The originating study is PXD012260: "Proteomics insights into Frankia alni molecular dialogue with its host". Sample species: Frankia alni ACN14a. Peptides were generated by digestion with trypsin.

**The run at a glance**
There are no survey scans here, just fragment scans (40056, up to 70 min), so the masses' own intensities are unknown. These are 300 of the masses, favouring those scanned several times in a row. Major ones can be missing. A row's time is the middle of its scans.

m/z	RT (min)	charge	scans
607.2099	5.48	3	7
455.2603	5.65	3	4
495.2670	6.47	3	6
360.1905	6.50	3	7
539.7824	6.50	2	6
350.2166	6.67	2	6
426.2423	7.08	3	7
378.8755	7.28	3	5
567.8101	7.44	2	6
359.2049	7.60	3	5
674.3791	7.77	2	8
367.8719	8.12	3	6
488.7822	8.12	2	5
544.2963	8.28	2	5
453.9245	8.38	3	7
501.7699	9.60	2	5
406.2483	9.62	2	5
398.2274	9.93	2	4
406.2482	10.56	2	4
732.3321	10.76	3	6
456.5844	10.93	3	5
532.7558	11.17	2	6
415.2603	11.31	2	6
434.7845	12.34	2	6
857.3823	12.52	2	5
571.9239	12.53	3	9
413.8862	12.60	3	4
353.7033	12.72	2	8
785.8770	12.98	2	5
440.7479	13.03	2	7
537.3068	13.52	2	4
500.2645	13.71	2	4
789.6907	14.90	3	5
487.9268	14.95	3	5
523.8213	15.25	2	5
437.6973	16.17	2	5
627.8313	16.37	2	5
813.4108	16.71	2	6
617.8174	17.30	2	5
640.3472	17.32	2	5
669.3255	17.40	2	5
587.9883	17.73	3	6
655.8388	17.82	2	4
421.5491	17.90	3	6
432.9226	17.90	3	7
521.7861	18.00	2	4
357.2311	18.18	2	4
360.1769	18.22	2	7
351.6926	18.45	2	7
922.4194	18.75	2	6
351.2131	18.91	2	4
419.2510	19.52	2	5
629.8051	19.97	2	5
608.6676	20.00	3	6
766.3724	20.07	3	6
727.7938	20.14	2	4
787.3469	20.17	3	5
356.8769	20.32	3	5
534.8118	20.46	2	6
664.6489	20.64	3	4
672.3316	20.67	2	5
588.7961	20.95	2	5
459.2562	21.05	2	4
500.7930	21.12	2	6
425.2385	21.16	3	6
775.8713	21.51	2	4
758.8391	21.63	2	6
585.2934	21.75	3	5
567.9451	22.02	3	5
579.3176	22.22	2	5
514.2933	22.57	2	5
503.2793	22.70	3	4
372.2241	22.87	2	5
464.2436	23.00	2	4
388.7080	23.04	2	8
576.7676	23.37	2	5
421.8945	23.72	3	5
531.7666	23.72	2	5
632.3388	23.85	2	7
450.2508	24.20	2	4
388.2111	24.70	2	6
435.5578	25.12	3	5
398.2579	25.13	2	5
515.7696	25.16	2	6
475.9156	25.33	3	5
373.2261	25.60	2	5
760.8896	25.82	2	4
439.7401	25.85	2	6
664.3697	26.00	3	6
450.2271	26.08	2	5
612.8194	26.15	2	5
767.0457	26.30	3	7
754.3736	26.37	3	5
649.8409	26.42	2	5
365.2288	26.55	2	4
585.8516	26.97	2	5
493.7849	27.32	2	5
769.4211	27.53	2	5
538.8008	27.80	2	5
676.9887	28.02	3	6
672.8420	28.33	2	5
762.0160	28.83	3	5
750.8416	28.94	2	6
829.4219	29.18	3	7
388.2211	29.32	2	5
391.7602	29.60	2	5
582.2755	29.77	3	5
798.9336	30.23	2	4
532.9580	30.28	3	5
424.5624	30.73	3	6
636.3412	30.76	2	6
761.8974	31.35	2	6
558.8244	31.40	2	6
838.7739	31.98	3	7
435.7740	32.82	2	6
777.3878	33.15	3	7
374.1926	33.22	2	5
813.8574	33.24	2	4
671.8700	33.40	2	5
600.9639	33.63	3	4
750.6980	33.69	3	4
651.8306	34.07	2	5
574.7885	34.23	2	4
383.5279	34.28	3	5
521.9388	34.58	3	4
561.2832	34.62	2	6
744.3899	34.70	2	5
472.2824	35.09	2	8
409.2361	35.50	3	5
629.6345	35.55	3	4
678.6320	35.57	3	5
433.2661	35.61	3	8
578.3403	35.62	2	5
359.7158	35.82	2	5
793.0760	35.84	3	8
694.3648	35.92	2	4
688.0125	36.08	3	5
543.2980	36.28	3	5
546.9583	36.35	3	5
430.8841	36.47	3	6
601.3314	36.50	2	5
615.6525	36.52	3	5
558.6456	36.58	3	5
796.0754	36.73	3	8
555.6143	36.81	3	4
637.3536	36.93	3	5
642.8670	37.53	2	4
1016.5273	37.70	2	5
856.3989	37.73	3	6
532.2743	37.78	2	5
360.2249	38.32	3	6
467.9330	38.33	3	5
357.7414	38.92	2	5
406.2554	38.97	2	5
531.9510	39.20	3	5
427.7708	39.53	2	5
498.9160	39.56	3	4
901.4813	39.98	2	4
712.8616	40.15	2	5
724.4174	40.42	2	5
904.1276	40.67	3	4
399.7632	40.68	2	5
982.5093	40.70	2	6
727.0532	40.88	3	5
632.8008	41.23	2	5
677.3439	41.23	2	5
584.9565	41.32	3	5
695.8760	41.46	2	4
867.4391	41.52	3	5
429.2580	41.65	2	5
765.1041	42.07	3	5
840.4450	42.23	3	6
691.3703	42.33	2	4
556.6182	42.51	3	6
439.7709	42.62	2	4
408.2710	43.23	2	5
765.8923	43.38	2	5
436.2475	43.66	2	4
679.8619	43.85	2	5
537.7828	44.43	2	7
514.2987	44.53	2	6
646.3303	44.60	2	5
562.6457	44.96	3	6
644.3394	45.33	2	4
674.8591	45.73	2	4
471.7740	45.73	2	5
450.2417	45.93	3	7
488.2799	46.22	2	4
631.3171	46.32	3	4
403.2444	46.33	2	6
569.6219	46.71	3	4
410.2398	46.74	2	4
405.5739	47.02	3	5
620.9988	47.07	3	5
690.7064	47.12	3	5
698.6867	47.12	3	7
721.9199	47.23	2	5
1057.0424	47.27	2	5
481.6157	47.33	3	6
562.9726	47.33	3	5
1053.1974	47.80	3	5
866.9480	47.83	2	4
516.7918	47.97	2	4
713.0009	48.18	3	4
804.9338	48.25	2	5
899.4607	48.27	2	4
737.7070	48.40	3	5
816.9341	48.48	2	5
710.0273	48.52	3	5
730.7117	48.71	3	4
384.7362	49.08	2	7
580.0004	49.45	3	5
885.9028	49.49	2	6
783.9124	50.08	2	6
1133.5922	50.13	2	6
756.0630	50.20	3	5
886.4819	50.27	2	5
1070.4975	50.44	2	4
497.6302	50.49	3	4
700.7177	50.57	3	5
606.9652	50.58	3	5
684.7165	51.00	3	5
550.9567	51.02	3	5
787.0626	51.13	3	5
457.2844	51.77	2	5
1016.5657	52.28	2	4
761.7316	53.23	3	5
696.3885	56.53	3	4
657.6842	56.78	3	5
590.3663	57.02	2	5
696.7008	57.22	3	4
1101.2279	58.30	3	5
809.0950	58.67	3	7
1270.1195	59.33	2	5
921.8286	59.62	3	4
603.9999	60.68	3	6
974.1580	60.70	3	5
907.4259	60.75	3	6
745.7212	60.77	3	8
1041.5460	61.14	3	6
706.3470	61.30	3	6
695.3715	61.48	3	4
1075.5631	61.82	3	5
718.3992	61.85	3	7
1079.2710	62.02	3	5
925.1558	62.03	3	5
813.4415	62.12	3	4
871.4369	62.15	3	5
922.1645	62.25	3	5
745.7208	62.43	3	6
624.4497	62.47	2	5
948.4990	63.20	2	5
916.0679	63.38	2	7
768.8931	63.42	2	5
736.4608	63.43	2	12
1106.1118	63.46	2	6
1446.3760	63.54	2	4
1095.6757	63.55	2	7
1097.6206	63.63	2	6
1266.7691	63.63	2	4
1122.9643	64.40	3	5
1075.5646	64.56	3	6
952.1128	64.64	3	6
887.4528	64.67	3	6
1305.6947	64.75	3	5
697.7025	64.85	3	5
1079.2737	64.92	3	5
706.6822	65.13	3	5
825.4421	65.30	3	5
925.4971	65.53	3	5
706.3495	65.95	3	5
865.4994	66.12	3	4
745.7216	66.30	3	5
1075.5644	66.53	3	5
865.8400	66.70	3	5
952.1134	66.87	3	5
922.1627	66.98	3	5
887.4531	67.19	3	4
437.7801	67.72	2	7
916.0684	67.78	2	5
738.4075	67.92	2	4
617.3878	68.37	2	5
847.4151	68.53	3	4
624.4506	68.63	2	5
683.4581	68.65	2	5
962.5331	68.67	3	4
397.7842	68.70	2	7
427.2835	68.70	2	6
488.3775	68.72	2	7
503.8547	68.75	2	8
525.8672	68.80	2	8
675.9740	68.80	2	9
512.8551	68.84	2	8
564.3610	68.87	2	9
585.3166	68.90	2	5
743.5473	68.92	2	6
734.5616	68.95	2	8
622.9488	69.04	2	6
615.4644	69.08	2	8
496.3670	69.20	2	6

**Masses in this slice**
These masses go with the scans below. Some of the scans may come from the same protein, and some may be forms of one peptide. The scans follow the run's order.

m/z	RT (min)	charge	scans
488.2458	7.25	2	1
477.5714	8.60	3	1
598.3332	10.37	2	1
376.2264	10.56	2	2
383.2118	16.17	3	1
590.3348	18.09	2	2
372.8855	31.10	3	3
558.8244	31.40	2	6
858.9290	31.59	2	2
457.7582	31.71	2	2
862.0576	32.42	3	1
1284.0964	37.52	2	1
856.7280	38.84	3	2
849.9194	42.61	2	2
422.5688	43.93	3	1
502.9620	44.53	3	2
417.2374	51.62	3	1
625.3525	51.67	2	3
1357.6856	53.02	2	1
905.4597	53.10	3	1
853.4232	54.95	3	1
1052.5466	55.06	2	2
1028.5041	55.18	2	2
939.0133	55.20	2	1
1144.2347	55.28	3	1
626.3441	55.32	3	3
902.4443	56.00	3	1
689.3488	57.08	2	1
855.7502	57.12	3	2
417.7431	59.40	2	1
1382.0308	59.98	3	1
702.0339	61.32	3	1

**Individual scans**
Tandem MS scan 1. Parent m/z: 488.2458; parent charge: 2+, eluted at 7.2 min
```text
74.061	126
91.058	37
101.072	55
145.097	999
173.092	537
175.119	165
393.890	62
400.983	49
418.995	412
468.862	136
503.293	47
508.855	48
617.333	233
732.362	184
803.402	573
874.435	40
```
Best hit: TAADNQTVR (99%)
From: Anti-oxydant protein, AhpC/TSA family (FRAAL0302, Q0RTW8)
Peak annotations: [(74.06, "a1"), (101.07, "Q immonium"), (145.10, "a2"), (173.09, "b2"), (175.12, "y1"), (503.29, "y4"), (617.33, "y5"), (732.36, "y6"), (803.40, "y7"), (874.44, "y8")]

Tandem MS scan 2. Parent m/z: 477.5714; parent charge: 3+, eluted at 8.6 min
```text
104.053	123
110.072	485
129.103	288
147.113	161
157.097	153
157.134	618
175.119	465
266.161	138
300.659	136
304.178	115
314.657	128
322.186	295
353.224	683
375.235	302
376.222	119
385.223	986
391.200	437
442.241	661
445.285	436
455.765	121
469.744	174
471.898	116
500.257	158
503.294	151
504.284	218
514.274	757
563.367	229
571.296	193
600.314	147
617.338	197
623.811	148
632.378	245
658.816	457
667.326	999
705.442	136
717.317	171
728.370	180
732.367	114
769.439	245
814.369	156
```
Relative to scan 1, the neutral mass is about 455.22 Da heavier. Shared peaks include scan 1's y1, y4, y5 and y6.
Best hit: PSDRTAADNQTVR (99%)
From: Anti-oxydant protein, AhpC/TSA family (FRAAL0302, Q0RTW8)
Peak annotations: [(157.10, "a2"), (175.12, "y1"), (300.66, "y5-17^2"), (314.66, "b6^2"), (375.24, "y3"), (471.90, "precursor-17^3"), (503.29, "y4"), (600.31, "y5-17"), (617.34, "y5"), (623.81, "y11^2"), (658.82, "y12-17^2"), (667.33, "y12^2"), (732.37, "y6"), (814.37, "b8")]

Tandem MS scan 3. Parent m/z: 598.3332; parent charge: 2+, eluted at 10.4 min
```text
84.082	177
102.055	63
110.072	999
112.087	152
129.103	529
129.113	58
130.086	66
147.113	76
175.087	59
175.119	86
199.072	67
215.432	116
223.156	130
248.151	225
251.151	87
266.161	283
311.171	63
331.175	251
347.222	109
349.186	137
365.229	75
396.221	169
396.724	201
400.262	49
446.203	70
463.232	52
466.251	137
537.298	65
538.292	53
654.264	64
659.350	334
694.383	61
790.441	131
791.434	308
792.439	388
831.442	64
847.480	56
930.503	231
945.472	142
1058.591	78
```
Best hit: HKVATPVNW(ox)K (90%)
From: Anti-oxydant protein, AhpC/TSA family (FRAAL0302, Q0RTW8)
Peak annotations: [(84.08, "K-17 immonium"), (110.07, "H immonium"), (129.10, "y1-18"), (130.09, "y1-17"), (147.11, "y1"), (248.15, "b2-18"), (266.16, "b2"), (311.17, "internal PVN"), (331.18, "y2-18"), (347.22, "b3-18"), (349.19, "y2"), (365.23, "b3"), (446.20, "y3-17"), (463.23, "y3"), (659.35, "y5"), (831.44, "y7"), (847.48, "b8"), (930.50, "y8"), (1058.59, "y9")]

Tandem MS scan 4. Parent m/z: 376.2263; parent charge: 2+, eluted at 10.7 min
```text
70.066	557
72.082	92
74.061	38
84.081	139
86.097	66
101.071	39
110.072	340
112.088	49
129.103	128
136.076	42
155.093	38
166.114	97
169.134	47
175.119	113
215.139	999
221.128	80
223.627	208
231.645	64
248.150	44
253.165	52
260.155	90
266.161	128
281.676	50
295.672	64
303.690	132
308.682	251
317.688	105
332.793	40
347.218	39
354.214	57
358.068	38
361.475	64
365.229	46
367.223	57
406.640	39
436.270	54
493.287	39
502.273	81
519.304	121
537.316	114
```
Against scan 3, the neutral mass is about 444.21 Da lighter. The peaks in common include scan 3's b2 and b3. Shifted by that mass: scan 3's y5 to 215.14 (y2 here).
Best hit: HKVATPV (95%)
From: Anti-oxydant protein, AhpC/TSA family (FRAAL0302, Q0RTW8)
Peak annotations: [(70.07, "P immonium"), (72.08, "V immonium"), (74.06, "T immonium"), (84.08, "K-17 immonium"), (110.07, "H immonium"), (215.14, "y2"), (248.15, "b2-18"), (260.16, "b5-18^2"), (266.16, "b2"), (308.68, "b6-18^2"), (317.69, "b6^2"), (347.22, "b3-18"), (365.23, "b3"), (367.22, "precursor-18^2"), (436.27, "b4"), (519.30, "b5-18"), (537.32, "b5")]

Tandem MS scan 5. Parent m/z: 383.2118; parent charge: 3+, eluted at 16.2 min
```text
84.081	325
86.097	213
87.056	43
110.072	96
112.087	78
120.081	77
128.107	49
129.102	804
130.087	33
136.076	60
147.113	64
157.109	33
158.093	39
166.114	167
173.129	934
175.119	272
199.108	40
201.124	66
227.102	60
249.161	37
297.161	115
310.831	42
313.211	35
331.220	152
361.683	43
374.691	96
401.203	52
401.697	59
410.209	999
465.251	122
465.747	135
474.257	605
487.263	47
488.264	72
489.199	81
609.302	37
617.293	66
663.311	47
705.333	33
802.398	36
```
Best hit: SIKPEFDRR (99%)
From: Anti-oxydant protein, AhpC/TSA family (FRAAL0302, Q0RTW8)
Peak annotations: [(84.08, "K-17 immonium"), (86.10, "L/I immonium"), (112.09, "R-17 immonium"), (120.08, "F immonium"), (157.11, "y1-18"), (158.09, "y1-17"), (166.11, "y2^2"), (173.13, "a2"), (175.12, "y1"), (199.11, "internal PE-28"), (201.12, "b2"), (227.10, "internal PE"), (297.16, "y4^2"), (313.21, "y2-18"), (331.22, "y2"), (361.68, "y5^2"), (401.20, "y6-18^2"), (401.70, "y6-17^2"), (410.21, "y6^2"), (465.25, "y7-18^2"), (465.75, "y7-17^2"), (474.26, "y7^2"), (487.26, "b8^2"), (489.20, "internal PEFD"), (705.33, "y5-17")]

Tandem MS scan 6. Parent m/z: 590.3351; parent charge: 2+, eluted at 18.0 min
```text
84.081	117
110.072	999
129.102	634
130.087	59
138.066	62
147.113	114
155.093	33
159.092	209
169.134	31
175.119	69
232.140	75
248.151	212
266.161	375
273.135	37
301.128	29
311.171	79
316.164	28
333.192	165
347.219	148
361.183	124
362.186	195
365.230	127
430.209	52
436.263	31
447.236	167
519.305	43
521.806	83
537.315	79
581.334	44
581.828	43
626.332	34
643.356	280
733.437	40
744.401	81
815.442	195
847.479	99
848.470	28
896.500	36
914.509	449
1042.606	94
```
Against scan 3, this peptide measures about 16.00 Da lighter. Shared peaks include that scan's b2, b3, b8 and y1. Moved by the same mass: scan 3's y2 to 333.19, y3 to 447.24, y5 to 643.36, y7 to 815.44, y8 to 914.51.
Best hit: HKVATPVNWK (99%)
From: Anti-oxydant protein, AhpC/TSA family (FRAAL0302, Q0RTW8)
Peak annotations: [(84.08, "K-17 immonium"), (110.07, "H immonium"), (129.10, "y1-18"), (130.09, "y1-17"), (147.11, "y1"), (159.09, "W immonium"), (248.15, "b2-18"), (266.16, "b2"), (273.14, "internal NW-28"), (301.13, "internal NW"), (311.17, "internal PVN"), (316.16, "y2-17"), (333.19, "y2"), (347.22, "b3-18"), (365.23, "b3"), (430.21, "y3-17"), (436.26, "b4"), (447.24, "y3"), (519.31, "b5-18"), (521.81, "y9^2"), (537.32, "b5"), (581.33, "precursor-18^2"), (581.83, "precursor-17^2"), (626.33, "y5-17"), (643.36, "y5"), (733.44, "b7"), (744.40, "y6"), (815.44, "y7"), (847.48, "b8"), (896.50, "y8-18"), (914.51, "y8"), (1042.61, "y9")]

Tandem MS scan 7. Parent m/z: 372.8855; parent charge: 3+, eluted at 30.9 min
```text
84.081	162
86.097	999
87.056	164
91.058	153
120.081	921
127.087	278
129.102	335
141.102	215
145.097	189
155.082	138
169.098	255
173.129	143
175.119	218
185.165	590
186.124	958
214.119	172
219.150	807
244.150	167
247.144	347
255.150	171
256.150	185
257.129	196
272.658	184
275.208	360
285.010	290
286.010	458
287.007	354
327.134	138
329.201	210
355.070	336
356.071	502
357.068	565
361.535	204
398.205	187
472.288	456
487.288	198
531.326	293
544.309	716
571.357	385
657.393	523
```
Best hit: NVFVIGPDKK (99%)
From: Anti-oxydant protein, AhpC/TSA family (FRAAL0302, Q0RTW8)
Peak annotations: [(84.08, "K-17 immonium"), (86.10, "L/I immonium"), (87.06, "a1"), (120.08, "F immonium"), (129.10, "y1-18"), (186.12, "a2"), (214.12, "b2"), (244.15, "y4^2"), (272.66, "y5^2"), (275.21, "y2"), (329.20, "y6^2"), (398.21, "internal GPDK"), (487.29, "y4"), (544.31, "y5"), (657.39, "y6")]

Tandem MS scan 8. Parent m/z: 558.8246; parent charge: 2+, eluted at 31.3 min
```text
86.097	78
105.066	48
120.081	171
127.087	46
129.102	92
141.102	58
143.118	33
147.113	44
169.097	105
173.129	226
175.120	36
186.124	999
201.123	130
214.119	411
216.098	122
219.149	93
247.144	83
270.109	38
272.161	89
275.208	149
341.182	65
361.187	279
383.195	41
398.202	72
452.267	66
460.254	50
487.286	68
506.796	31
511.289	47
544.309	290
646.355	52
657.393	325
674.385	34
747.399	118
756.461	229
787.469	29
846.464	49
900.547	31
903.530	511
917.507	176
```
Same neutral mass as scan 7, in a different charge state and at about the same time. Shared peaks include that scan's b2, y2, y4, y5 and y6.
Best hit: NVFVIGPDKK (99%)
From: Anti-oxydant protein, AhpC/TSA family (FRAAL0302, Q0RTW8)
Peak annotations: [(86.10, "L/I immonium"), (120.08, "F immonium"), (129.10, "y1-18"), (147.11, "y1"), (186.12, "a2"), (214.12, "b2"), (219.15, "internal VF-28"), (247.14, "internal VF"), (270.11, "internal GPD"), (275.21, "y2"), (341.18, "internal PDK"), (361.19, "b3"), (383.20, "internal IGPD"), (398.20, "internal GPDK"), (452.27, "y8^2"), (460.25, "b4"), (487.29, "y4"), (544.31, "y5"), (657.39, "y6"), (756.46, "y7"), (903.53, "y8")]

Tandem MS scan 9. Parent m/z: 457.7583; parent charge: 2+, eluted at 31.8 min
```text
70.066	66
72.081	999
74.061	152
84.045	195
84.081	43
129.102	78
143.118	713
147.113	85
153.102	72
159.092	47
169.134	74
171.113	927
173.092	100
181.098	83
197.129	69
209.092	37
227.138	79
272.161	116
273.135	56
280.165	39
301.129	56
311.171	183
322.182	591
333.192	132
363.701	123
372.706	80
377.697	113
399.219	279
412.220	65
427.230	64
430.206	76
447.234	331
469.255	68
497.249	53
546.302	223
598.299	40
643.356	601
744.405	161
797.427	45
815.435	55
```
Compared with scan 6, the neutral mass is about 265.15 Da lighter. Recurring here: that scan's y1, y2, y3, y5, y6 and y7. Shifted by that mass: scan 6's b4 to 171.11 (b2 here), b5 to 272.16 (b3 here).
Best hit: VATPVNWK (99%)
From: Anti-oxydant protein, AhpC/TSA family (FRAAL0302, Q0RTW8)
Peak annotations: [(70.07, "P immonium"), (72.08, "V immonium"), (74.06, "T immonium"), (84.08, "K-17 immonium"), (129.10, "y1-18"), (143.12, "a2"), (147.11, "y1"), (153.10, "b2-18"), (159.09, "W immonium"), (169.13, "internal PV-28"), (171.11, "b2"), (173.09, "internal AT"), (197.13, "internal PV"), (272.16, "b3"), (273.14, "internal NW-28"), (301.13, "internal NW"), (311.17, "internal PVN"), (322.18, "y5^2"), (333.19, "y2"), (363.70, "y6-18^2"), (372.71, "y6^2"), (399.22, "y7-18^2"), (412.22, "internal TPVN"), (430.21, "y3-17"), (447.23, "y3"), (497.25, "internal PVNW"), (546.30, "y4"), (643.36, "y5"), (744.41, "y6"), (797.43, "y7-18"), (815.44, "y7")]

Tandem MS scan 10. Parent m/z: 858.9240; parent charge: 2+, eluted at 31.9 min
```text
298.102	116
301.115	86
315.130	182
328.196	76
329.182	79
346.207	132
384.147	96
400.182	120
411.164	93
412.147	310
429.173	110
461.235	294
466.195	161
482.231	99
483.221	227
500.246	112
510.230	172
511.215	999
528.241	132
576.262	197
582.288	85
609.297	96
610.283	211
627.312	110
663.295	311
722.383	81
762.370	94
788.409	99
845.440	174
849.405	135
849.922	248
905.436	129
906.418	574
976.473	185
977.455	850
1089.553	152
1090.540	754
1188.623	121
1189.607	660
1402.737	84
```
Best hit: QGENVVIAGSVSN(deam)DQAK (99%)
From: Anti-oxydant protein, AhpC/TSA family (FRAAL0302, Q0RTW8)
Peak annotations: [(298.10, "b3-17"), (301.12, "internal GEN"), (315.13, "b3"), (328.20, "y3-18"), (329.18, "y3-17"), (346.21, "y3"), (400.18, "internal GENV"), (411.16, "b4-18"), (412.15, "b4-17"), (429.17, "b4"), (461.24, "y4"), (500.25, "a5"), (510.23, "b5-18"), (511.22, "b5-17"), (528.24, "b5"), (576.26, "y5"), (609.30, "b6-18"), (610.28, "b6-17"), (627.31, "b6"), (663.30, "y6"), (722.38, "b7-18"), (762.37, "y7"), (849.41, "y8"), (849.92, "precursor-18^2"), (906.42, "y9"), (977.46, "y10"), (1090.54, "y11"), (1189.61, "y12")]

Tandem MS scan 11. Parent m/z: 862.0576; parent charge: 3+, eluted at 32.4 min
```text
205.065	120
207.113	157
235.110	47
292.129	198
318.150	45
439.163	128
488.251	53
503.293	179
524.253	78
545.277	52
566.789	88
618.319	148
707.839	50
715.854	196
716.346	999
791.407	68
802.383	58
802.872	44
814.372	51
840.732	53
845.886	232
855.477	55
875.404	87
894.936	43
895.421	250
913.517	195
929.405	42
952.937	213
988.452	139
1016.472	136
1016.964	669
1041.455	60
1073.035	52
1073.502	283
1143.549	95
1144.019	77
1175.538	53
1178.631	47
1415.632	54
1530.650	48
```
Best hit: AYGM(ox)LGADVSGDPSDRTAADN(deam)QTVR (90%)
From: Anti-oxydant protein, AhpC/TSA family (FRAAL0302, Q0RTW8)
Peak annotations: [(205.07, "internal GM(ox)"), (207.11, "a2"), (235.11, "b2"), (292.13, "b3"), (318.15, "internal GM(ox)L"), (439.16, "b4"), (488.25, "b5-64"), (503.29, "y4"), (566.79, "y10^2"), (618.32, "y5"), (707.84, "y13-17^2"), (716.35, "y13^2"), (802.38, "y15^2"), (845.89, "y16^2"), (895.42, "y17^2"), (952.94, "y18^2"), (988.45, "y19^2"), (1016.96, "y20^2"), (1041.46, "b21^2"), (1073.50, "y21^2"), (1175.54, "y23^2")]

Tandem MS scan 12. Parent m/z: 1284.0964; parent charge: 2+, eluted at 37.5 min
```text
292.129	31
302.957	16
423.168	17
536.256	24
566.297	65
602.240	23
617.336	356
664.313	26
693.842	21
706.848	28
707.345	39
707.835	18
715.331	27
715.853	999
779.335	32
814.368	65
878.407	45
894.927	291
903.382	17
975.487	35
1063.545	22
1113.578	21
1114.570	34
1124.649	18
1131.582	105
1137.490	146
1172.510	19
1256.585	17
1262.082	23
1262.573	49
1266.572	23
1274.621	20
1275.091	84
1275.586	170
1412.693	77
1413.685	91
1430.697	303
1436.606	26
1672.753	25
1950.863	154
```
Best hit: AYGMLGADVSGDPSDRTAADNQTVR (90%)
From: Anti-oxydant protein, AhpC/TSA family (FRAAL0302, Q0RTW8)
Peak annotations: [(292.13, "b3"), (423.17, "b4"), (536.26, "b5"), (617.34, "y5"), (664.31, "b7"), (706.85, "y13-18^2"), (707.35, "y13-17^2"), (715.33, "y6-17"), (715.85, "y13^2"), (779.34, "b8"), (878.41, "b9"), (894.93, "y17^2"), (975.49, "y9"), (1113.58, "y10-18"), (1114.57, "y10-17"), (1131.58, "y10"), (1137.49, "b12"), (1275.09, "precursor-18^2"), (1275.59, "precursor-17^2"), (1412.69, "y13-18"), (1413.69, "y13-17"), (1430.70, "y13"), (1436.61, "b15"), (1672.75, "y16-17"), (1950.86, "b20")]

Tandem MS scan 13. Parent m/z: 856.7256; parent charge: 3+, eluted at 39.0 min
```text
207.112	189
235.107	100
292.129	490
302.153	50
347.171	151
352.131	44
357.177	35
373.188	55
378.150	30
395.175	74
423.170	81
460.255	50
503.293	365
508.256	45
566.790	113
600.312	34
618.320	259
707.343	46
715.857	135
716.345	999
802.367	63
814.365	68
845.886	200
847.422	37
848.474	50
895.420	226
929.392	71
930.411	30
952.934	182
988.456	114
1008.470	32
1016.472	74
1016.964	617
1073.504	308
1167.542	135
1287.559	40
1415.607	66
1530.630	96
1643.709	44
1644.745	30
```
Compared with scan 12, this peptide measures about 0.98 Da heavier. Shared peaks include that scan's b3 and b4. Shifted by that mass, divided by the ion's charge: scan 12's y5 to 618.32, y13^2 to 716.35, y17^2 to 895.42.
Best hit: AYGMLGADVSGDPSDRTAADN(deam)QTVR (95%)
From: Anti-oxydant protein, AhpC/TSA family (FRAAL0302, Q0RTW8)
Peak annotations: [(207.11, "a2"), (235.11, "b2"), (292.13, "b3"), (302.15, "internal GML"), (352.13, "internal YGM"), (357.18, "internal LGAD"), (373.19, "internal MLGA"), (395.18, "a4"), (423.17, "b4"), (503.29, "y4"), (566.79, "y10^2"), (600.31, "y5-18"), (618.32, "y5"), (707.34, "y13-18^2"), (716.35, "y13^2"), (802.37, "y15^2"), (845.89, "y16^2"), (895.42, "y17^2"), (952.93, "y18^2"), (988.46, "y19^2"), (1016.96, "y20^2"), (1073.50, "y21^2"), (1167.54, "y23^2")]

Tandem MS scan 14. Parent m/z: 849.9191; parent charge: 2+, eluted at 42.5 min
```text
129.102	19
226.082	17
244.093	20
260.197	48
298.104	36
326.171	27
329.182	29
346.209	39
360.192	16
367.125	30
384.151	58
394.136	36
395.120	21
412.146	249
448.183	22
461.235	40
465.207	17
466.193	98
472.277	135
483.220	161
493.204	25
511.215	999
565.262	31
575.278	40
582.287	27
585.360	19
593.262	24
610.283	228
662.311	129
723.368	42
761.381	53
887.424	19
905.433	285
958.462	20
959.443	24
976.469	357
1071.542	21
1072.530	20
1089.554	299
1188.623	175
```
Best hit: (pyro)-QGENVVIAGSVSNDQAK (99%)
From: Anti-oxydant protein, AhpC/TSA family (FRAAL0302, Q0RTW8)
Peak annotations: [(129.10, "y1-18"), (226.08, "internal EN-18"), (244.09, "internal EN"), (298.10, "b3"), (329.18, "y3-17"), (346.21, "y3"), (384.15, "a4"), (394.14, "b4-18"), (395.12, "b4-17"), (412.15, "b4"), (461.24, "y4"), (483.22, "a5"), (493.20, "b5-18"), (511.22, "b5"), (575.28, "y5"), (582.29, "a6"), (593.26, "b6-17"), (610.28, "b6"), (662.31, "y6"), (723.37, "b7"), (761.38, "y7"), (887.42, "y9-18"), (905.43, "y9"), (958.46, "y10-18"), (959.44, "y10-17"), (976.47, "y10"), (1071.54, "y11-18"), (1072.53, "y11-17"), (1089.55, "y11"), (1188.62, "y12")]

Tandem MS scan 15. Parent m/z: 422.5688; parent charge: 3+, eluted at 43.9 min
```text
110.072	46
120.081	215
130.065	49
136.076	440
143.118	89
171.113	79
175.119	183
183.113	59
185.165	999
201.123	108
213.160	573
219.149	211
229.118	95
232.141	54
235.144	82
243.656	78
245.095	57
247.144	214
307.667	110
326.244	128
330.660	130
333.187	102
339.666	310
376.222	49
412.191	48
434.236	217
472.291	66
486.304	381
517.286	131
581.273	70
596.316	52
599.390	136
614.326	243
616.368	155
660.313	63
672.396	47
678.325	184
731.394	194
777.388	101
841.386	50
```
Best hit: LVLVYPM(ox)TTGR (99%)
From: Anti-oxydant protein, AhpC/TSA family (FRAAL0302, Q0RTW8)
Peak annotations: [(136.08, "Y immonium"), (175.12, "y1"), (185.17, "a2"), (213.16, "b2"), (232.14, "y2"), (245.10, "internal PM(ox)"), (307.67, "y6-64^2"), (326.24, "b3"), (330.66, "y6-18^2"), (333.19, "y3"), (339.67, "y6^2"), (376.22, "internal LVY"), (412.19, "y7-18^2"), (434.24, "y4"), (581.27, "y5"), (614.33, "y6-64"), (660.31, "y6-18"), (678.33, "y6"), (777.39, "y7-64"), (841.39, "y7")]

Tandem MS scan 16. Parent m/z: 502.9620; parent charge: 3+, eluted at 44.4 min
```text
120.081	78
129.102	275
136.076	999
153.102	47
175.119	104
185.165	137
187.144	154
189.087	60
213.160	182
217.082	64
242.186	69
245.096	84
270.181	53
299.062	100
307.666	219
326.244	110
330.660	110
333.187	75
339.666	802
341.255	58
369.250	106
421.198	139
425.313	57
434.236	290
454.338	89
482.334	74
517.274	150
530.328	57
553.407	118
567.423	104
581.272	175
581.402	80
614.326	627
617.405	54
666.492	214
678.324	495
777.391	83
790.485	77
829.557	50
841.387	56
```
Relative to scan 15, this peptide measures about 241.18 Da heavier. The peaks in common include that scan's y1, y3, y4, y5, y6, y6^2 and y7. Shifted by that mass: scan 15's b2 to 454.34 (b4 here), b3 to 567.42 (b5 here).
Best hit: IKLVLVYPM(ox)TTGR (99%)
From: Anti-oxydant protein, AhpC/TSA family (FRAAL0302, Q0RTW8)
Peak annotations: [(136.08, "Y immonium"), (175.12, "y1"), (185.17, "internal LV-28"), (213.16, "internal LV"), (242.19, "b2"), (245.10, "internal PM(ox)"), (307.67, "y6-64^2"), (326.24, "internal LVL"), (330.66, "y6-18^2"), (333.19, "y3"), (339.67, "y6^2"), (341.26, "internal KLV"), (421.20, "y7^2"), (425.31, "internal LVLV"), (434.24, "y4"), (454.34, "b4"), (517.27, "y5-64"), (567.42, "b5"), (581.27, "y5"), (614.33, "y6-64"), (666.49, "b6"), (678.32, "y6"), (777.39, "y7-64"), (829.56, "b7"), (841.39, "y7")]

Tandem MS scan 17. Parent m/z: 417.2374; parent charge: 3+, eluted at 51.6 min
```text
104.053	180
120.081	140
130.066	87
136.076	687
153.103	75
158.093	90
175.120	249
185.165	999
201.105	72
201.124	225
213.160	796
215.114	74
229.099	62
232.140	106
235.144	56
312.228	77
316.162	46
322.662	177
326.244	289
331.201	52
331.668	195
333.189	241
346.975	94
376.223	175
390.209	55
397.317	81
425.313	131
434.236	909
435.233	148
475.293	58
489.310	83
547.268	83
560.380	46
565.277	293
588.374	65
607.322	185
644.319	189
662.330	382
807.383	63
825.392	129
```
Compared with scan 15, this peptide measures about 15.99 Da lighter. Recurring here: scan 15's b2, b3, y1, y2, y3 and y4. Moved by the same mass, divided by the ion's charge: scan 15's y5 to 565.28, y6 to 662.33, y6^2 to 331.67, y7 to 825.39.
Best hit: LVLVYPMTTGR (99%)
From: Anti-oxydant protein, AhpC/TSA family (FRAAL0302, Q0RTW8)
Peak annotations: [(104.05, "M immonium"), (136.08, "Y immonium"), (158.09, "y1-17"), (175.12, "y1"), (185.17, "a2"), (201.11, "internal PM-28"), (213.16, "b2"), (215.11, "y2-17"), (229.10, "internal PM"), (232.14, "y2"), (312.23, "internal VLV"), (316.16, "y3-17"), (322.66, "y6-18^2"), (326.24, "b3"), (331.67, "y6^2"), (333.19, "y3"), (376.22, "internal LVY"), (397.32, "a4"), (425.31, "b4"), (434.24, "y4"), (475.29, "internal VLVY"), (547.27, "y5-18"), (560.38, "a5"), (565.28, "y5"), (588.37, "b5"), (644.32, "y6-18"), (662.33, "y6"), (807.38, "y7-18"), (825.39, "y7")]

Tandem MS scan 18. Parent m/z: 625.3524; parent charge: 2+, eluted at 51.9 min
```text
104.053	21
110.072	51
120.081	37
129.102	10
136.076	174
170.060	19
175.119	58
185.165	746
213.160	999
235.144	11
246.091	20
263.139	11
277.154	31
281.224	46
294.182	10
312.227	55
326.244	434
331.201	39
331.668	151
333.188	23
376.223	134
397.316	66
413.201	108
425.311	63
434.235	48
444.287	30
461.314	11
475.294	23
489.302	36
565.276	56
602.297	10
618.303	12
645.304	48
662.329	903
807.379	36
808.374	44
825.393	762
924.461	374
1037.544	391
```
The same neutral mass as scan 17, at another charge and at about the same time. Recurring here: that scan's b4, y1, y3, y4, y5, y6, y6^2 and y7.
Best hit: LVLVYPMTTGR (99%)
From: Anti-oxydant protein, AhpC/TSA family (FRAAL0302, Q0RTW8)
Peak annotations: [(104.05, "M immonium"), (136.08, "Y immonium"), (175.12, "y1"), (185.17, "a2"), (213.16, "b2"), (235.14, "internal VY-28"), (263.14, "internal VY"), (312.23, "internal VLV"), (326.24, "b3"), (331.67, "y6^2"), (333.19, "y3"), (376.22, "internal LVY"), (397.32, "a4"), (413.20, "y7^2"), (425.31, "b4"), (434.24, "y4"), (475.29, "internal VLVY"), (565.28, "y5"), (645.30, "y6-17"), (662.33, "y6"), (807.38, "y7-18"), (825.39, "y7"), (924.46, "y8"), (1037.54, "y9")]

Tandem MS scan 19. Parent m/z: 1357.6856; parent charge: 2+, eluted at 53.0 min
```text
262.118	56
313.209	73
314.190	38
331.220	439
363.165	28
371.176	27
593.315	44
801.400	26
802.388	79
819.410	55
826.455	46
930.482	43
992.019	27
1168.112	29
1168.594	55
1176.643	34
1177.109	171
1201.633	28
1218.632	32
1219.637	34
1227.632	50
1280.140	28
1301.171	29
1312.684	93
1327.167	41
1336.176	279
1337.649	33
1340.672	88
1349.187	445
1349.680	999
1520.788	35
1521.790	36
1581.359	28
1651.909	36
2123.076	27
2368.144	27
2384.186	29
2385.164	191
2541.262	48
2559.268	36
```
Best hit: NFTPIC(cam)TTELGYVASIKPEFDRR (60%); alternatively another sequence or form (40%)
From: Anti-oxydant protein, AhpC/TSA family (FRAAL0302, Q0RTW8), if the peptide is right
Peak annotations: [(262.12, "b2"), (313.21, "y2-18"), (314.19, "y2-17"), (331.22, "y2"), (363.17, "b3"), (371.18, "internal PIC(cam)"), (593.32, "y4"), (801.40, "y6-18"), (802.39, "y6-17"), (819.41, "y6"), (930.48, "y7-17"), (1201.63, "y10-17"), (1520.79, "y13-17"), (1521.79, "y13-17 M+1")]

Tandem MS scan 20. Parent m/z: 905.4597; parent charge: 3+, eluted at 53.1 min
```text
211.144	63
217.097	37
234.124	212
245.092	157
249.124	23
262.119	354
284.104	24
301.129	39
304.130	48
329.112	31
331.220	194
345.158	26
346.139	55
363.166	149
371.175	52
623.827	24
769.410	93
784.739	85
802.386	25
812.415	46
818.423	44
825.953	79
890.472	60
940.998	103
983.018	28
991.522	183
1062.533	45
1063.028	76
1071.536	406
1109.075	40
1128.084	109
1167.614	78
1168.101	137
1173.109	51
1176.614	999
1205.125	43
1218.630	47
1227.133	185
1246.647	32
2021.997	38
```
Best hit: NFTPIC(cam)TTELGYVASIKPEFDRR (90%)
From: Anti-oxydant protein, AhpC/TSA family (FRAAL0302, Q0RTW8)
Peak annotations: [(211.14, "internal PI"), (234.12, "a2"), (245.09, "b2-17"), (249.12, "internal FT"), (262.12, "b2"), (331.22, "y2"), (345.16, "b3-18"), (346.14, "b3-17"), (363.17, "b3"), (371.18, "internal PIC(cam)"), (769.41, "y13^2"), (784.74, "y20^3"), (802.39, "y6-17"), (818.42, "y21^3"), (825.95, "y14^2"), (890.47, "y15^2"), (941.00, "y16^2"), (991.52, "y17^2"), (1062.53, "y18-18^2"), (1063.03, "y18-17^2"), (1071.54, "y18^2"), (1128.08, "y19^2"), (1168.10, "y20-17^2"), (1176.61, "y20^2"), (1227.13, "y21^2")]

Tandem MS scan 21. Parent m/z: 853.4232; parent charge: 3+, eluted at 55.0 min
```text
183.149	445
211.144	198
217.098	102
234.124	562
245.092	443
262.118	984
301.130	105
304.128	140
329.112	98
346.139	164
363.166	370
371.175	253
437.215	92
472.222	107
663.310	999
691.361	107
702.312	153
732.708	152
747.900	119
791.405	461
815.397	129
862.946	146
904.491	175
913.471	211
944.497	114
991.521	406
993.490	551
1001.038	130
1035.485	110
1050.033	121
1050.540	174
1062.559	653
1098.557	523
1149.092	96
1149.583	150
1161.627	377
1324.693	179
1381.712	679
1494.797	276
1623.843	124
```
Against scan 20, this peptide measures about 156.11 Da lighter. The peaks in common include scan 20's b2 and b3. Moved by the same mass, divided by the ion's charge: that scan's y13^2 to 691.36 (y12^2 here), y14^2 to 747.90 (y13^2 here), y16^2 to 862.95 (y15^2 here), y17^2 to 913.47 (y16^2 here), y18^2 to 993.49 (y17^2 here).
Best hit: NFTPIC(cam)TTELGYVASIKPEFDR (99%)
From: Anti-oxydant protein, AhpC/TSA family (FRAAL0302, Q0RTW8)
Peak annotations: [(183.15, "internal PI-28"), (211.14, "internal PI"), (234.12, "a2"), (245.09, "b2-17"), (262.12, "b2"), (346.14, "b3-17"), (363.17, "b3"), (371.18, "internal PIC(cam)"), (437.22, "y3"), (472.22, "internal TPIC(cam)"), (663.31, "y5"), (691.36, "y12^2"), (702.31, "internal PIC(cam)TTE"), (732.71, "y19^3"), (747.90, "y13^2"), (791.41, "y6"), (862.95, "y15^2"), (904.49, "y7"), (913.47, "y16^2"), (991.52, "y8"), (993.49, "y17^2"), (1050.03, "y18^2"), (1050.54, "y18^2 M+1"), (1062.56, "y9"), (1098.56, "y19^2"), (1161.63, "y10"), (1324.69, "y11"), (1381.71, "y12"), (1494.80, "y13"), (1623.84, "y14")]

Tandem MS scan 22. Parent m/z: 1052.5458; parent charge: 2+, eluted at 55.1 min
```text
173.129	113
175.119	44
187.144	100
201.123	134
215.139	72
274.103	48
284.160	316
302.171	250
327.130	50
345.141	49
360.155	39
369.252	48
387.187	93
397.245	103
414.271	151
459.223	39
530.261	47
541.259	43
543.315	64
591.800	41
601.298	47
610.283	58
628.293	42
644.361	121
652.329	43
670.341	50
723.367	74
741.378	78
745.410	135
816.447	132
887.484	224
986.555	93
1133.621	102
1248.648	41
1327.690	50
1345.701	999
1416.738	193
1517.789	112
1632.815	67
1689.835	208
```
Best hit: SLTIGDTAPDFVAATTEGPIK (99%)
From: Anti-oxydant protein, AhpC/TSA family (FRAAL0302, Q0RTW8)
Peak annotations: [(173.13, "a2"), (187.14, "internal LT-28"), (201.12, "b2"), (215.14, "internal LT"), (274.10, "internal GDT"), (284.16, "b3-18"), (302.17, "b3"), (345.14, "internal GDTA"), (360.16, "internal PDF"), (387.19, "internal TIGD"), (397.25, "b4-18"), (414.27, "y4"), (459.22, "internal PDFV"), (530.26, "internal PDFVA"), (543.32, "y5"), (601.30, "internal PDFVAA"), (644.36, "y6"), (670.34, "b7-18"), (741.38, "b8-18"), (745.41, "y7"), (816.45, "y8"), (887.48, "y9"), (986.56, "y10"), (1133.62, "y11"), (1248.65, "y12"), (1327.69, "y13-18"), (1345.70, "y13"), (1416.74, "y14"), (1517.79, "y15"), (1632.82, "y16"), (1689.84, "y17")]

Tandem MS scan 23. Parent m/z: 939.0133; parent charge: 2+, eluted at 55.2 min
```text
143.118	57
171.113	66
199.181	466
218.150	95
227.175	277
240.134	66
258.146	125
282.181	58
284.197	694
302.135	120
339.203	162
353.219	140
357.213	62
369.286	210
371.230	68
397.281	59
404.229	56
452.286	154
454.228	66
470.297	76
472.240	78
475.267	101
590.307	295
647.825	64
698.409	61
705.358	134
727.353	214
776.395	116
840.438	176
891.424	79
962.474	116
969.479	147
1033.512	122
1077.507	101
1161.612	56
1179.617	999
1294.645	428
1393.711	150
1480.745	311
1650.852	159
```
Best hit: IIGLSVDPIELHDAWAK (99%)
From: Anti-oxydant protein, AhpC/TSA family (FRAAL0302, Q0RTW8)
Peak annotations: [(143.12, "internal IG-28"), (171.11, "internal IG"), (199.18, "a2"), (218.15, "y2"), (227.18, "b2"), (240.13, "internal GLS-18"), (258.15, "internal GLS"), (284.20, "b3"), (302.14, "internal SVD"), (357.21, "internal GLSV"), (369.29, "a4"), (371.23, "internal IGLS"), (397.28, "b4"), (404.23, "y3"), (475.27, "y4"), (590.31, "y10^2"), (647.83, "y11^2"), (698.41, "b7"), (705.36, "internal PIELHD"), (727.35, "y6"), (840.44, "y7"), (969.48, "y8"), (1161.61, "y10-18"), (1179.62, "y10"), (1294.65, "y11"), (1393.71, "y12"), (1480.75, "y13"), (1650.85, "y15")]

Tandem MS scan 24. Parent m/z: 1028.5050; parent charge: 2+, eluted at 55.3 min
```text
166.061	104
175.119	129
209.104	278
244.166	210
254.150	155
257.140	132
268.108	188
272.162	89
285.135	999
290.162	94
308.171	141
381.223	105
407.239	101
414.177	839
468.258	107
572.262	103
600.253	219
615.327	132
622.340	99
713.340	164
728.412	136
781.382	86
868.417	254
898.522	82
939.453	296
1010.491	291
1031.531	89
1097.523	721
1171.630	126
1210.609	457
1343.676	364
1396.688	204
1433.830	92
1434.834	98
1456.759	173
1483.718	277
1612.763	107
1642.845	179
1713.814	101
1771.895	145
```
Best hit: FHEWIGDSWAVLFSHPK (99%)
From: Anti-oxydant protein, AhpC/TSA family (FRAAL0302, Q0RTW8)
Peak annotations: [(244.17, "y2"), (257.14, "a2"), (285.14, "b2"), (381.22, "y3"), (414.18, "b3"), (468.26, "y4"), (572.26, "a4"), (600.25, "b4"), (615.33, "y5"), (713.34, "b5"), (728.41, "y6"), (898.52, "y8"), (1171.63, "y10"), (1343.68, "y12"), (1456.76, "y13"), (1642.85, "y14"), (1771.90, "y15")]
Probable second peptide in the scan: ASLATESWLSAASFQETTR, charge 2, m/z 1028.50; its peaks: y1 175.12, b3 272.16, y6 781.38, y7 868.42, y8 939.45, y9 1010.49, y10 1097.52, y11 1210.61, y12 1396.69, y13 1483.72, y14 1612.76, y15 1713.81

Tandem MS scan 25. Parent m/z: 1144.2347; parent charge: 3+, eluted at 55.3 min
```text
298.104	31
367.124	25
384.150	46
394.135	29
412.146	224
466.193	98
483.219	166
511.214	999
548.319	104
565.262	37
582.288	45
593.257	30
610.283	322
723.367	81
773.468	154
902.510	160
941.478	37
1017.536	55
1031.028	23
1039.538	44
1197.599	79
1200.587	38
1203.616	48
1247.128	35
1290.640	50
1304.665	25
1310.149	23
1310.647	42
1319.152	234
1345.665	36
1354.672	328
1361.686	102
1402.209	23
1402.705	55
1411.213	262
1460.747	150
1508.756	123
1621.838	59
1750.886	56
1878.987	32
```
Compared with scan 14, the neutral mass is about 1731.86 Da heavier. The peaks in common include that scan's b3, b4, b5, b6 and b7.
Best hit: (pyro)-QGENVVIAGSVSNDQAKEIFGTWDEPKPYIR (99%)
From: Anti-oxydant protein, AhpC/TSA family (FRAAL0302, Q0RTW8)
Peak annotations: [(298.10, "b3"), (384.15, "a4"), (394.14, "b4-18"), (412.15, "b4"), (483.22, "a5"), (511.21, "b5"), (548.32, "y4"), (582.29, "a6"), (593.26, "b6-17"), (610.28, "b6"), (723.37, "b7"), (773.47, "y6"), (902.51, "y7"), (1017.54, "y8"), (1031.03, "y17-17^2"), (1039.54, "y17^2"), (1197.60, "y20^2"), (1203.62, "y9"), (1247.13, "y21^2"), (1290.64, "y22^2"), (1304.67, "y10"), (1310.15, "y23-18^2"), (1310.65, "y23-17^2"), (1319.15, "y23^2"), (1345.67, "y24-18^2"), (1354.67, "y24^2"), (1361.69, "y11"), (1402.21, "y25-18^2"), (1402.71, "y25-17^2"), (1411.21, "y25^2"), (1460.75, "y26^2"), (1508.76, "y12"), (1621.84, "y13"), (1750.89, "y14"), (1878.99, "y15")]

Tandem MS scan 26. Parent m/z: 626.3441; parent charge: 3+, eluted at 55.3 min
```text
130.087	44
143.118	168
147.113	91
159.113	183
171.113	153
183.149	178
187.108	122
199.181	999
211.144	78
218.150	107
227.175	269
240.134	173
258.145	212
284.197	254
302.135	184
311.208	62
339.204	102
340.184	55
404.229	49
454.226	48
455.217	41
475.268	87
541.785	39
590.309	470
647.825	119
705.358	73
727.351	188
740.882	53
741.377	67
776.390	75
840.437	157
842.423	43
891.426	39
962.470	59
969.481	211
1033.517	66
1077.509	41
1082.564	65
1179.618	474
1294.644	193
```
Same neutral mass as scan 23, at another charge and at about the same time. The peaks in common include that scan's y4, y6, y7, y8, y10, y10^2, y11 and y11^2.
Best hit: IIGLSVDPIELHDAWAK (99%)
From: Anti-oxydant protein, AhpC/TSA family (FRAAL0302, Q0RTW8)
Peak annotations: [(130.09, "y1-17"), (143.12, "internal IG-28"), (147.11, "y1"), (159.11, "internal SV-28"), (171.11, "internal IG"), (183.15, "internal PI-28"), (187.11, "internal SV"), (199.18, "a2"), (211.14, "internal PI"), (218.15, "y2"), (227.18, "b2"), (240.13, "internal GLS-18"), (258.15, "internal GLS"), (284.20, "b3"), (302.14, "internal SVD"), (340.18, "internal PIE"), (404.23, "y3"), (455.22, "internal DPIE"), (475.27, "y4"), (541.79, "y9^2"), (590.31, "y10^2"), (647.83, "y11^2"), (705.36, "internal PIELHD"), (727.35, "y6"), (740.88, "y13^2"), (741.38, "y13^2 M+1"), (840.44, "y7"), (969.48, "y8"), (1082.56, "y9"), (1179.62, "y10"), (1294.64, "y11")]

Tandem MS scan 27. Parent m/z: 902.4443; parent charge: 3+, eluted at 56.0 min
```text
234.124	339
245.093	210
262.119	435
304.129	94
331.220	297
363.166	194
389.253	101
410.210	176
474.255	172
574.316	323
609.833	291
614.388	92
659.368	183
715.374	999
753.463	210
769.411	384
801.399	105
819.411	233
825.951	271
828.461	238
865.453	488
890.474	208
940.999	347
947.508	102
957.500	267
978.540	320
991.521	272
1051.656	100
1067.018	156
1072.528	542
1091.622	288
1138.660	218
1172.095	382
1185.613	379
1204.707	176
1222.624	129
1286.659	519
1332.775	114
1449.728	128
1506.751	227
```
Relative to scan 20, this peptide measures about 9.05 Da lighter. Shared peaks include scan 20's b2, b3, y2, y13^2, y14^2, y15^2, y16^2 and y17^2. Moved by the same mass, divided by the ion's charge: scan 20's y18^2 to 1067.02, y20^2 to 1172.10.
Best hit: NFTPIC(triox)TTELGYVASIKPEFDRR (90%)
From: Anti-oxydant protein, AhpC/TSA family (FRAAL0302, Q0RTW8)
Peak annotations: [(234.12, "a2"), (245.09, "b2-17"), (262.12, "b2"), (331.22, "y2"), (363.17, "b3"), (410.21, "y6^2"), (474.26, "y7^2"), (574.32, "y9^2"), (609.83, "y10^2"), (659.37, "y11^2"), (769.41, "y13^2"), (801.40, "y6-18"), (819.41, "y6"), (825.95, "y14^2"), (890.47, "y15^2"), (941.00, "y16^2"), (947.51, "y7"), (991.52, "y17^2"), (1067.02, "y18^2"), (1172.10, "y20^2")]

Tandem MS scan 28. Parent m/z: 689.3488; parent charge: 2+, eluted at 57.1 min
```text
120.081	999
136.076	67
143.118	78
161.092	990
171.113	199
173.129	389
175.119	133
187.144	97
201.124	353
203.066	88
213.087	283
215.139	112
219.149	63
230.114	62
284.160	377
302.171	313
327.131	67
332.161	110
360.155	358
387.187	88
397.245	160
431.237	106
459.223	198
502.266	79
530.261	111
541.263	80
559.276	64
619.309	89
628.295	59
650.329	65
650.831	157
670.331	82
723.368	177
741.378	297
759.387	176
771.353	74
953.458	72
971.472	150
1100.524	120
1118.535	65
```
Relative to scan 22, the neutral mass is about 726.39 Da lighter. Shared peaks include that scan's b2 and b3. Shifted by that mass: scan 22's y9 to 161.09 (y2 here), y13 to 619.31 (y6 here).
Best hit: SLTIGDTAPDFVAA (90%)
From: Anti-oxydant protein, AhpC/TSA family (FRAAL0302, Q0RTW8)
Peak annotations: [(120.08, "F immonium"), (143.12, "internal IG-28"), (161.09, "y2"), (171.11, "internal IG"), (173.13, "a2"), (187.14, "internal LT-28"), (201.12, "b2"), (213.09, "internal PD"), (215.14, "internal LT"), (284.16, "b3-18"), (302.17, "b3"), (360.16, "internal PDF"), (387.19, "internal TIGD"), (397.25, "b4-18"), (459.22, "internal PDFV"), (530.26, "internal PDFVA"), (619.31, "y6"), (741.38, "b8-18"), (759.39, "b8"), (953.46, "b10-18"), (971.47, "b10"), (1100.52, "b11-18"), (1118.54, "b11")]

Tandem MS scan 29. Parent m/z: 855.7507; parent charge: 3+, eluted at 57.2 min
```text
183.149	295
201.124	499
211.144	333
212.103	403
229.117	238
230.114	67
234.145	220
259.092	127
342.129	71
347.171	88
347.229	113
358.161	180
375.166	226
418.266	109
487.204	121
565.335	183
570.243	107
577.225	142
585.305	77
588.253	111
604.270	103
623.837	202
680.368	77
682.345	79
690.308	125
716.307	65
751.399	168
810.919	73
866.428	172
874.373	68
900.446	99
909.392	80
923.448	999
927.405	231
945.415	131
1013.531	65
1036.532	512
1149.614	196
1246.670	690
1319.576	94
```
Best hit: DIEETQGTAPNYPLIGDADFAISK (99%)
From: Anti-oxydant protein, AhpC/TSA family (FRAAL0302, Q0RTW8)
Peak annotations: [(183.15, "internal PL-28"), (201.12, "a2"), (211.14, "internal PL"), (212.10, "internal PN"), (229.12, "b2"), (230.11, "internal TQ"), (234.15, "y2"), (259.09, "internal EE"), (347.23, "y3"), (358.16, "b3"), (375.17, "internal PNY"), (418.27, "y4"), (487.20, "b4"), (565.34, "y5"), (570.24, "b5-18"), (585.31, "internal PNYPL"), (588.25, "b5"), (623.84, "y12^2"), (680.37, "y6"), (716.31, "b6"), (751.40, "y7"), (810.92, "y15^2"), (866.43, "y8"), (874.37, "b8"), (923.45, "y9"), (927.41, "b9-18"), (945.42, "b9"), (1036.53, "y10"), (1149.61, "y11"), (1246.67, "y12"), (1319.58, "b12")]

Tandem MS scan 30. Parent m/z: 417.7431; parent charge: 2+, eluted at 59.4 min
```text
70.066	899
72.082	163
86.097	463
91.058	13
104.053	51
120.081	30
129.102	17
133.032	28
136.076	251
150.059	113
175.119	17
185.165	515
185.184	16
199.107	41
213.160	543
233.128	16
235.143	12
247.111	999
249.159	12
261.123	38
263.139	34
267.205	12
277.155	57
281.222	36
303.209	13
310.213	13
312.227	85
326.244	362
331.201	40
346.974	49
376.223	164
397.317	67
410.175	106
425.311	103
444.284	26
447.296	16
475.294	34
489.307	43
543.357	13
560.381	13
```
Compared with scan 18, this peptide measures about 415.22 Da lighter. Shared peaks include scan 18's b2, b3 and b4. Moved by the same mass: scan 18's y5 to 150.06 (y1 here), y6 to 247.11 (y2 here), y7 to 410.18 (y3 here).
Best hit: LVLVYPM (90%)
From: Anti-oxydant protein, AhpC/TSA family (FRAAL0302, Q0RTW8)
Peak annotations: [(70.07, "P immonium"), (72.08, "V immonium"), (86.10, "L/I immonium"), (104.05, "M immonium"), (136.08, "Y immonium"), (150.06, "y1"), (185.17, "a2"), (213.16, "b2"), (233.13, "internal YP-28"), (235.14, "internal VY-28"), (247.11, "y2"), (261.12, "internal YP"), (263.14, "internal VY"), (312.23, "internal VLV"), (326.24, "b3"), (376.22, "internal LVY"), (397.32, "a4"), (410.18, "y3"), (425.31, "b4"), (475.29, "internal VLVY")]

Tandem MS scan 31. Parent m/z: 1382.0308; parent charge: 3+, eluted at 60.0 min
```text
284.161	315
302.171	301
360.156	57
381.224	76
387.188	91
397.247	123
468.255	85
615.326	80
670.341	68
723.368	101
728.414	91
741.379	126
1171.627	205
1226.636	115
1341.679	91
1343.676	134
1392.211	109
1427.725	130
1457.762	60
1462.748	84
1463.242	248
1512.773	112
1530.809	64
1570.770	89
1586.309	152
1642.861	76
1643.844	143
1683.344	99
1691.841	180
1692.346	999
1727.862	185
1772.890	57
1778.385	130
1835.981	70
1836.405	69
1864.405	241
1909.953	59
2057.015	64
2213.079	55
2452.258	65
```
Best hit: SLTIGDTAPDFVAATTEGPIKFHEWIGDSWAVLFSHPK as its M+3 isotope (90%)
From: Anti-oxydant protein, AhpC/TSA family (FRAAL0302, Q0RTW8)
Peak annotations: [(284.16, "b3-18"), (302.17, "b3"), (360.16, "internal PDF"), (381.22, "y3"), (387.19, "internal TIGD"), (397.25, "b4-18"), (468.26, "y4"), (615.33, "y5"), (670.34, "b7-18"), (728.41, "y6"), (741.38, "b8-18"), (1171.63, "y10"), (1341.68, "b14-18"), (1343.68, "y12"), (1462.75, "y26^2"), (1463.24, "y26^2 M+1"), (1642.86, "y14"), (1683.34, "y30-17^2"), (1691.84, "y30^2"), (1692.35, "y30^2 M+1")]

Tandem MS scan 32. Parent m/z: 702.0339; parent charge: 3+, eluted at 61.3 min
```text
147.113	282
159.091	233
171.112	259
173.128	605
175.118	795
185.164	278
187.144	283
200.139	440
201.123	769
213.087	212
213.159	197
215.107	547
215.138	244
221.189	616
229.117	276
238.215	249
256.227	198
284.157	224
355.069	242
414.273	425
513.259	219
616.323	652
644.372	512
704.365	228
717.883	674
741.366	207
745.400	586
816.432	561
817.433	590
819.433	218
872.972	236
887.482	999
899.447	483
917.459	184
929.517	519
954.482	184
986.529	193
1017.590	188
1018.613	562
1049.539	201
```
The same neutral mass as scan 22, at another charge, but 6 min later. Shared peaks include that scan's b2, y4, y6, y7, y8 and y9.
Best hit: SLTIGDTAPDFVAATTEGPIK (90%)
From: Anti-oxydant protein, AhpC/TSA family (FRAAL0302, Q0RTW8)
Peak annotations: [(147.11, "y1"), (173.13, "a2"), (201.12, "b2"), (284.16, "b3-18"), (414.27, "y4"), (616.32, "y12-17^2"), (644.37, "y6"), (741.37, "b8-18"), (745.40, "y7"), (816.43, "y8"), (817.43, "y8 M+1"), (887.48, "y9")]

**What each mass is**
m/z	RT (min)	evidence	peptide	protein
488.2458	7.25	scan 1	TAADNQTVR	Anti-oxydant protein, AhpC/TSA family (Q0RTW8)
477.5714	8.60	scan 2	PSDRTAADNQTVR	Anti-oxydant protein, AhpC/TSA family (Q0RTW8)
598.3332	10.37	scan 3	HKVATPVNW(ox)K	Anti-oxydant protein, AhpC/TSA family (Q0RTW8)
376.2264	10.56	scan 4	HKVATPV	Anti-oxydant protein, AhpC/TSA family (Q0RTW8)
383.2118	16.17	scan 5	SIKPEFDRR	Anti-oxydant protein, AhpC/TSA family (Q0RTW8)
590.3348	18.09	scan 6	HKVATPVNWK	Anti-oxydant protein, AhpC/TSA family (Q0RTW8)
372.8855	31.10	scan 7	NVFVIGPDKK	Anti-oxydant protein, AhpC/TSA family (Q0RTW8)
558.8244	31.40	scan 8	NVFVIGPDKK	Anti-oxydant protein, AhpC/TSA family (Q0RTW8)
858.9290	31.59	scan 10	QGENVVIAGSVSN(deam)DQAK	Anti-oxydant protein, AhpC/TSA family (Q0RTW8)
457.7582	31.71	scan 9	VATPVNWK	Anti-oxydant protein, AhpC/TSA family (Q0RTW8)
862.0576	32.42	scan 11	AYGM(ox)LGADVSGDPSDRTAADN(deam)QTVR	Anti-oxydant protein, AhpC/TSA family (Q0RTW8)
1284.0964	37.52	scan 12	AYGMLGADVSGDPSDRTAADNQTVR	Anti-oxydant protein, AhpC/TSA family (Q0RTW8)
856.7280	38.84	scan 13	AYGMLGADVSGDPSDRTAADN(deam)QTVR	Anti-oxydant protein, AhpC/TSA family (Q0RTW8)
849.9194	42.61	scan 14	(pyro)-QGENVVIAGSVSNDQAK	Anti-oxydant protein, AhpC/TSA family (Q0RTW8)
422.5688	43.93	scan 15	LVLVYPM(ox)TTGR	Anti-oxydant protein, AhpC/TSA family (Q0RTW8)
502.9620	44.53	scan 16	IKLVLVYPM(ox)TTGR	Anti-oxydant protein, AhpC/TSA family (Q0RTW8)
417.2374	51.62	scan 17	LVLVYPMTTGR	Anti-oxydant protein, AhpC/TSA family (Q0RTW8)
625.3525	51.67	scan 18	LVLVYPMTTGR	Anti-oxydant protein, AhpC/TSA family (Q0RTW8)
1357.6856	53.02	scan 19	NFTPIC(cam)TTELGYVASIKPEFDRR (uncertain)	Anti-oxydant protein, AhpC/TSA family (Q0RTW8), if the peptide is right
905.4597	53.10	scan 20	NFTPIC(cam)TTELGYVASIKPEFDRR	Anti-oxydant protein, AhpC/TSA family (Q0RTW8)
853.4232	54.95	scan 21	NFTPIC(cam)TTELGYVASIKPEFDR	Anti-oxydant protein, AhpC/TSA family (Q0RTW8)
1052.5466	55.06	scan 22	SLTIGDTAPDFVAATTEGPIK	Anti-oxydant protein, AhpC/TSA family (Q0RTW8)
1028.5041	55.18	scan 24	FHEWIGDSWAVLFSHPK	Anti-oxydant protein, AhpC/TSA family (Q0RTW8)
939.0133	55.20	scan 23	IIGLSVDPIELHDAWAK	Anti-oxydant protein, AhpC/TSA family (Q0RTW8)
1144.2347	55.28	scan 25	(pyro)-QGENVVIAGSVSNDQAKEIFGTWDEPKPYIR	Anti-oxydant protein, AhpC/TSA family (Q0RTW8)
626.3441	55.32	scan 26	IIGLSVDPIELHDAWAK	Anti-oxydant protein, AhpC/TSA family (Q0RTW8)
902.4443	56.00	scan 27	NFTPIC(triox)TTELGYVASIKPEFDRR	Anti-oxydant protein, AhpC/TSA family (Q0RTW8)
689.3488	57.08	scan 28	SLTIGDTAPDFVAA	Anti-oxydant protein, AhpC/TSA family (Q0RTW8)
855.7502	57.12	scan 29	DIEETQGTAPNYPLIGDADFAISK	Anti-oxydant protein, AhpC/TSA family (Q0RTW8)
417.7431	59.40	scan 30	LVLVYPM	Anti-oxydant protein, AhpC/TSA family (Q0RTW8)
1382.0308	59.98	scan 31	SLTIGDTAPDFVAATTEGPIKFHEWIGDSWAVLFSHPK as its M+3 isotope	Anti-oxydant protein, AhpC/TSA family (Q0RTW8)
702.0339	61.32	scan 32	SLTIGDTAPDFVAATTEGPIK	Anti-oxydant protein, AhpC/TSA family (Q0RTW8)

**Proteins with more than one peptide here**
- Scans 1, 2, 3, 4, 5, 6, 7, 8, 9, 10, 11, 12, 13, 14, 15, 16, 17, 18, 20, 21, 22, 23, 24, 25, 26, 27, 28, 29, 30, 31 and 32: 21 peptides of Anti-oxydant protein, AhpC/TSA family (FRAAL0302, Q0RTW8). These scans cover residues 2-62, 66-154 and 172-212 of its 219 residues. Scan 19 may belong here too.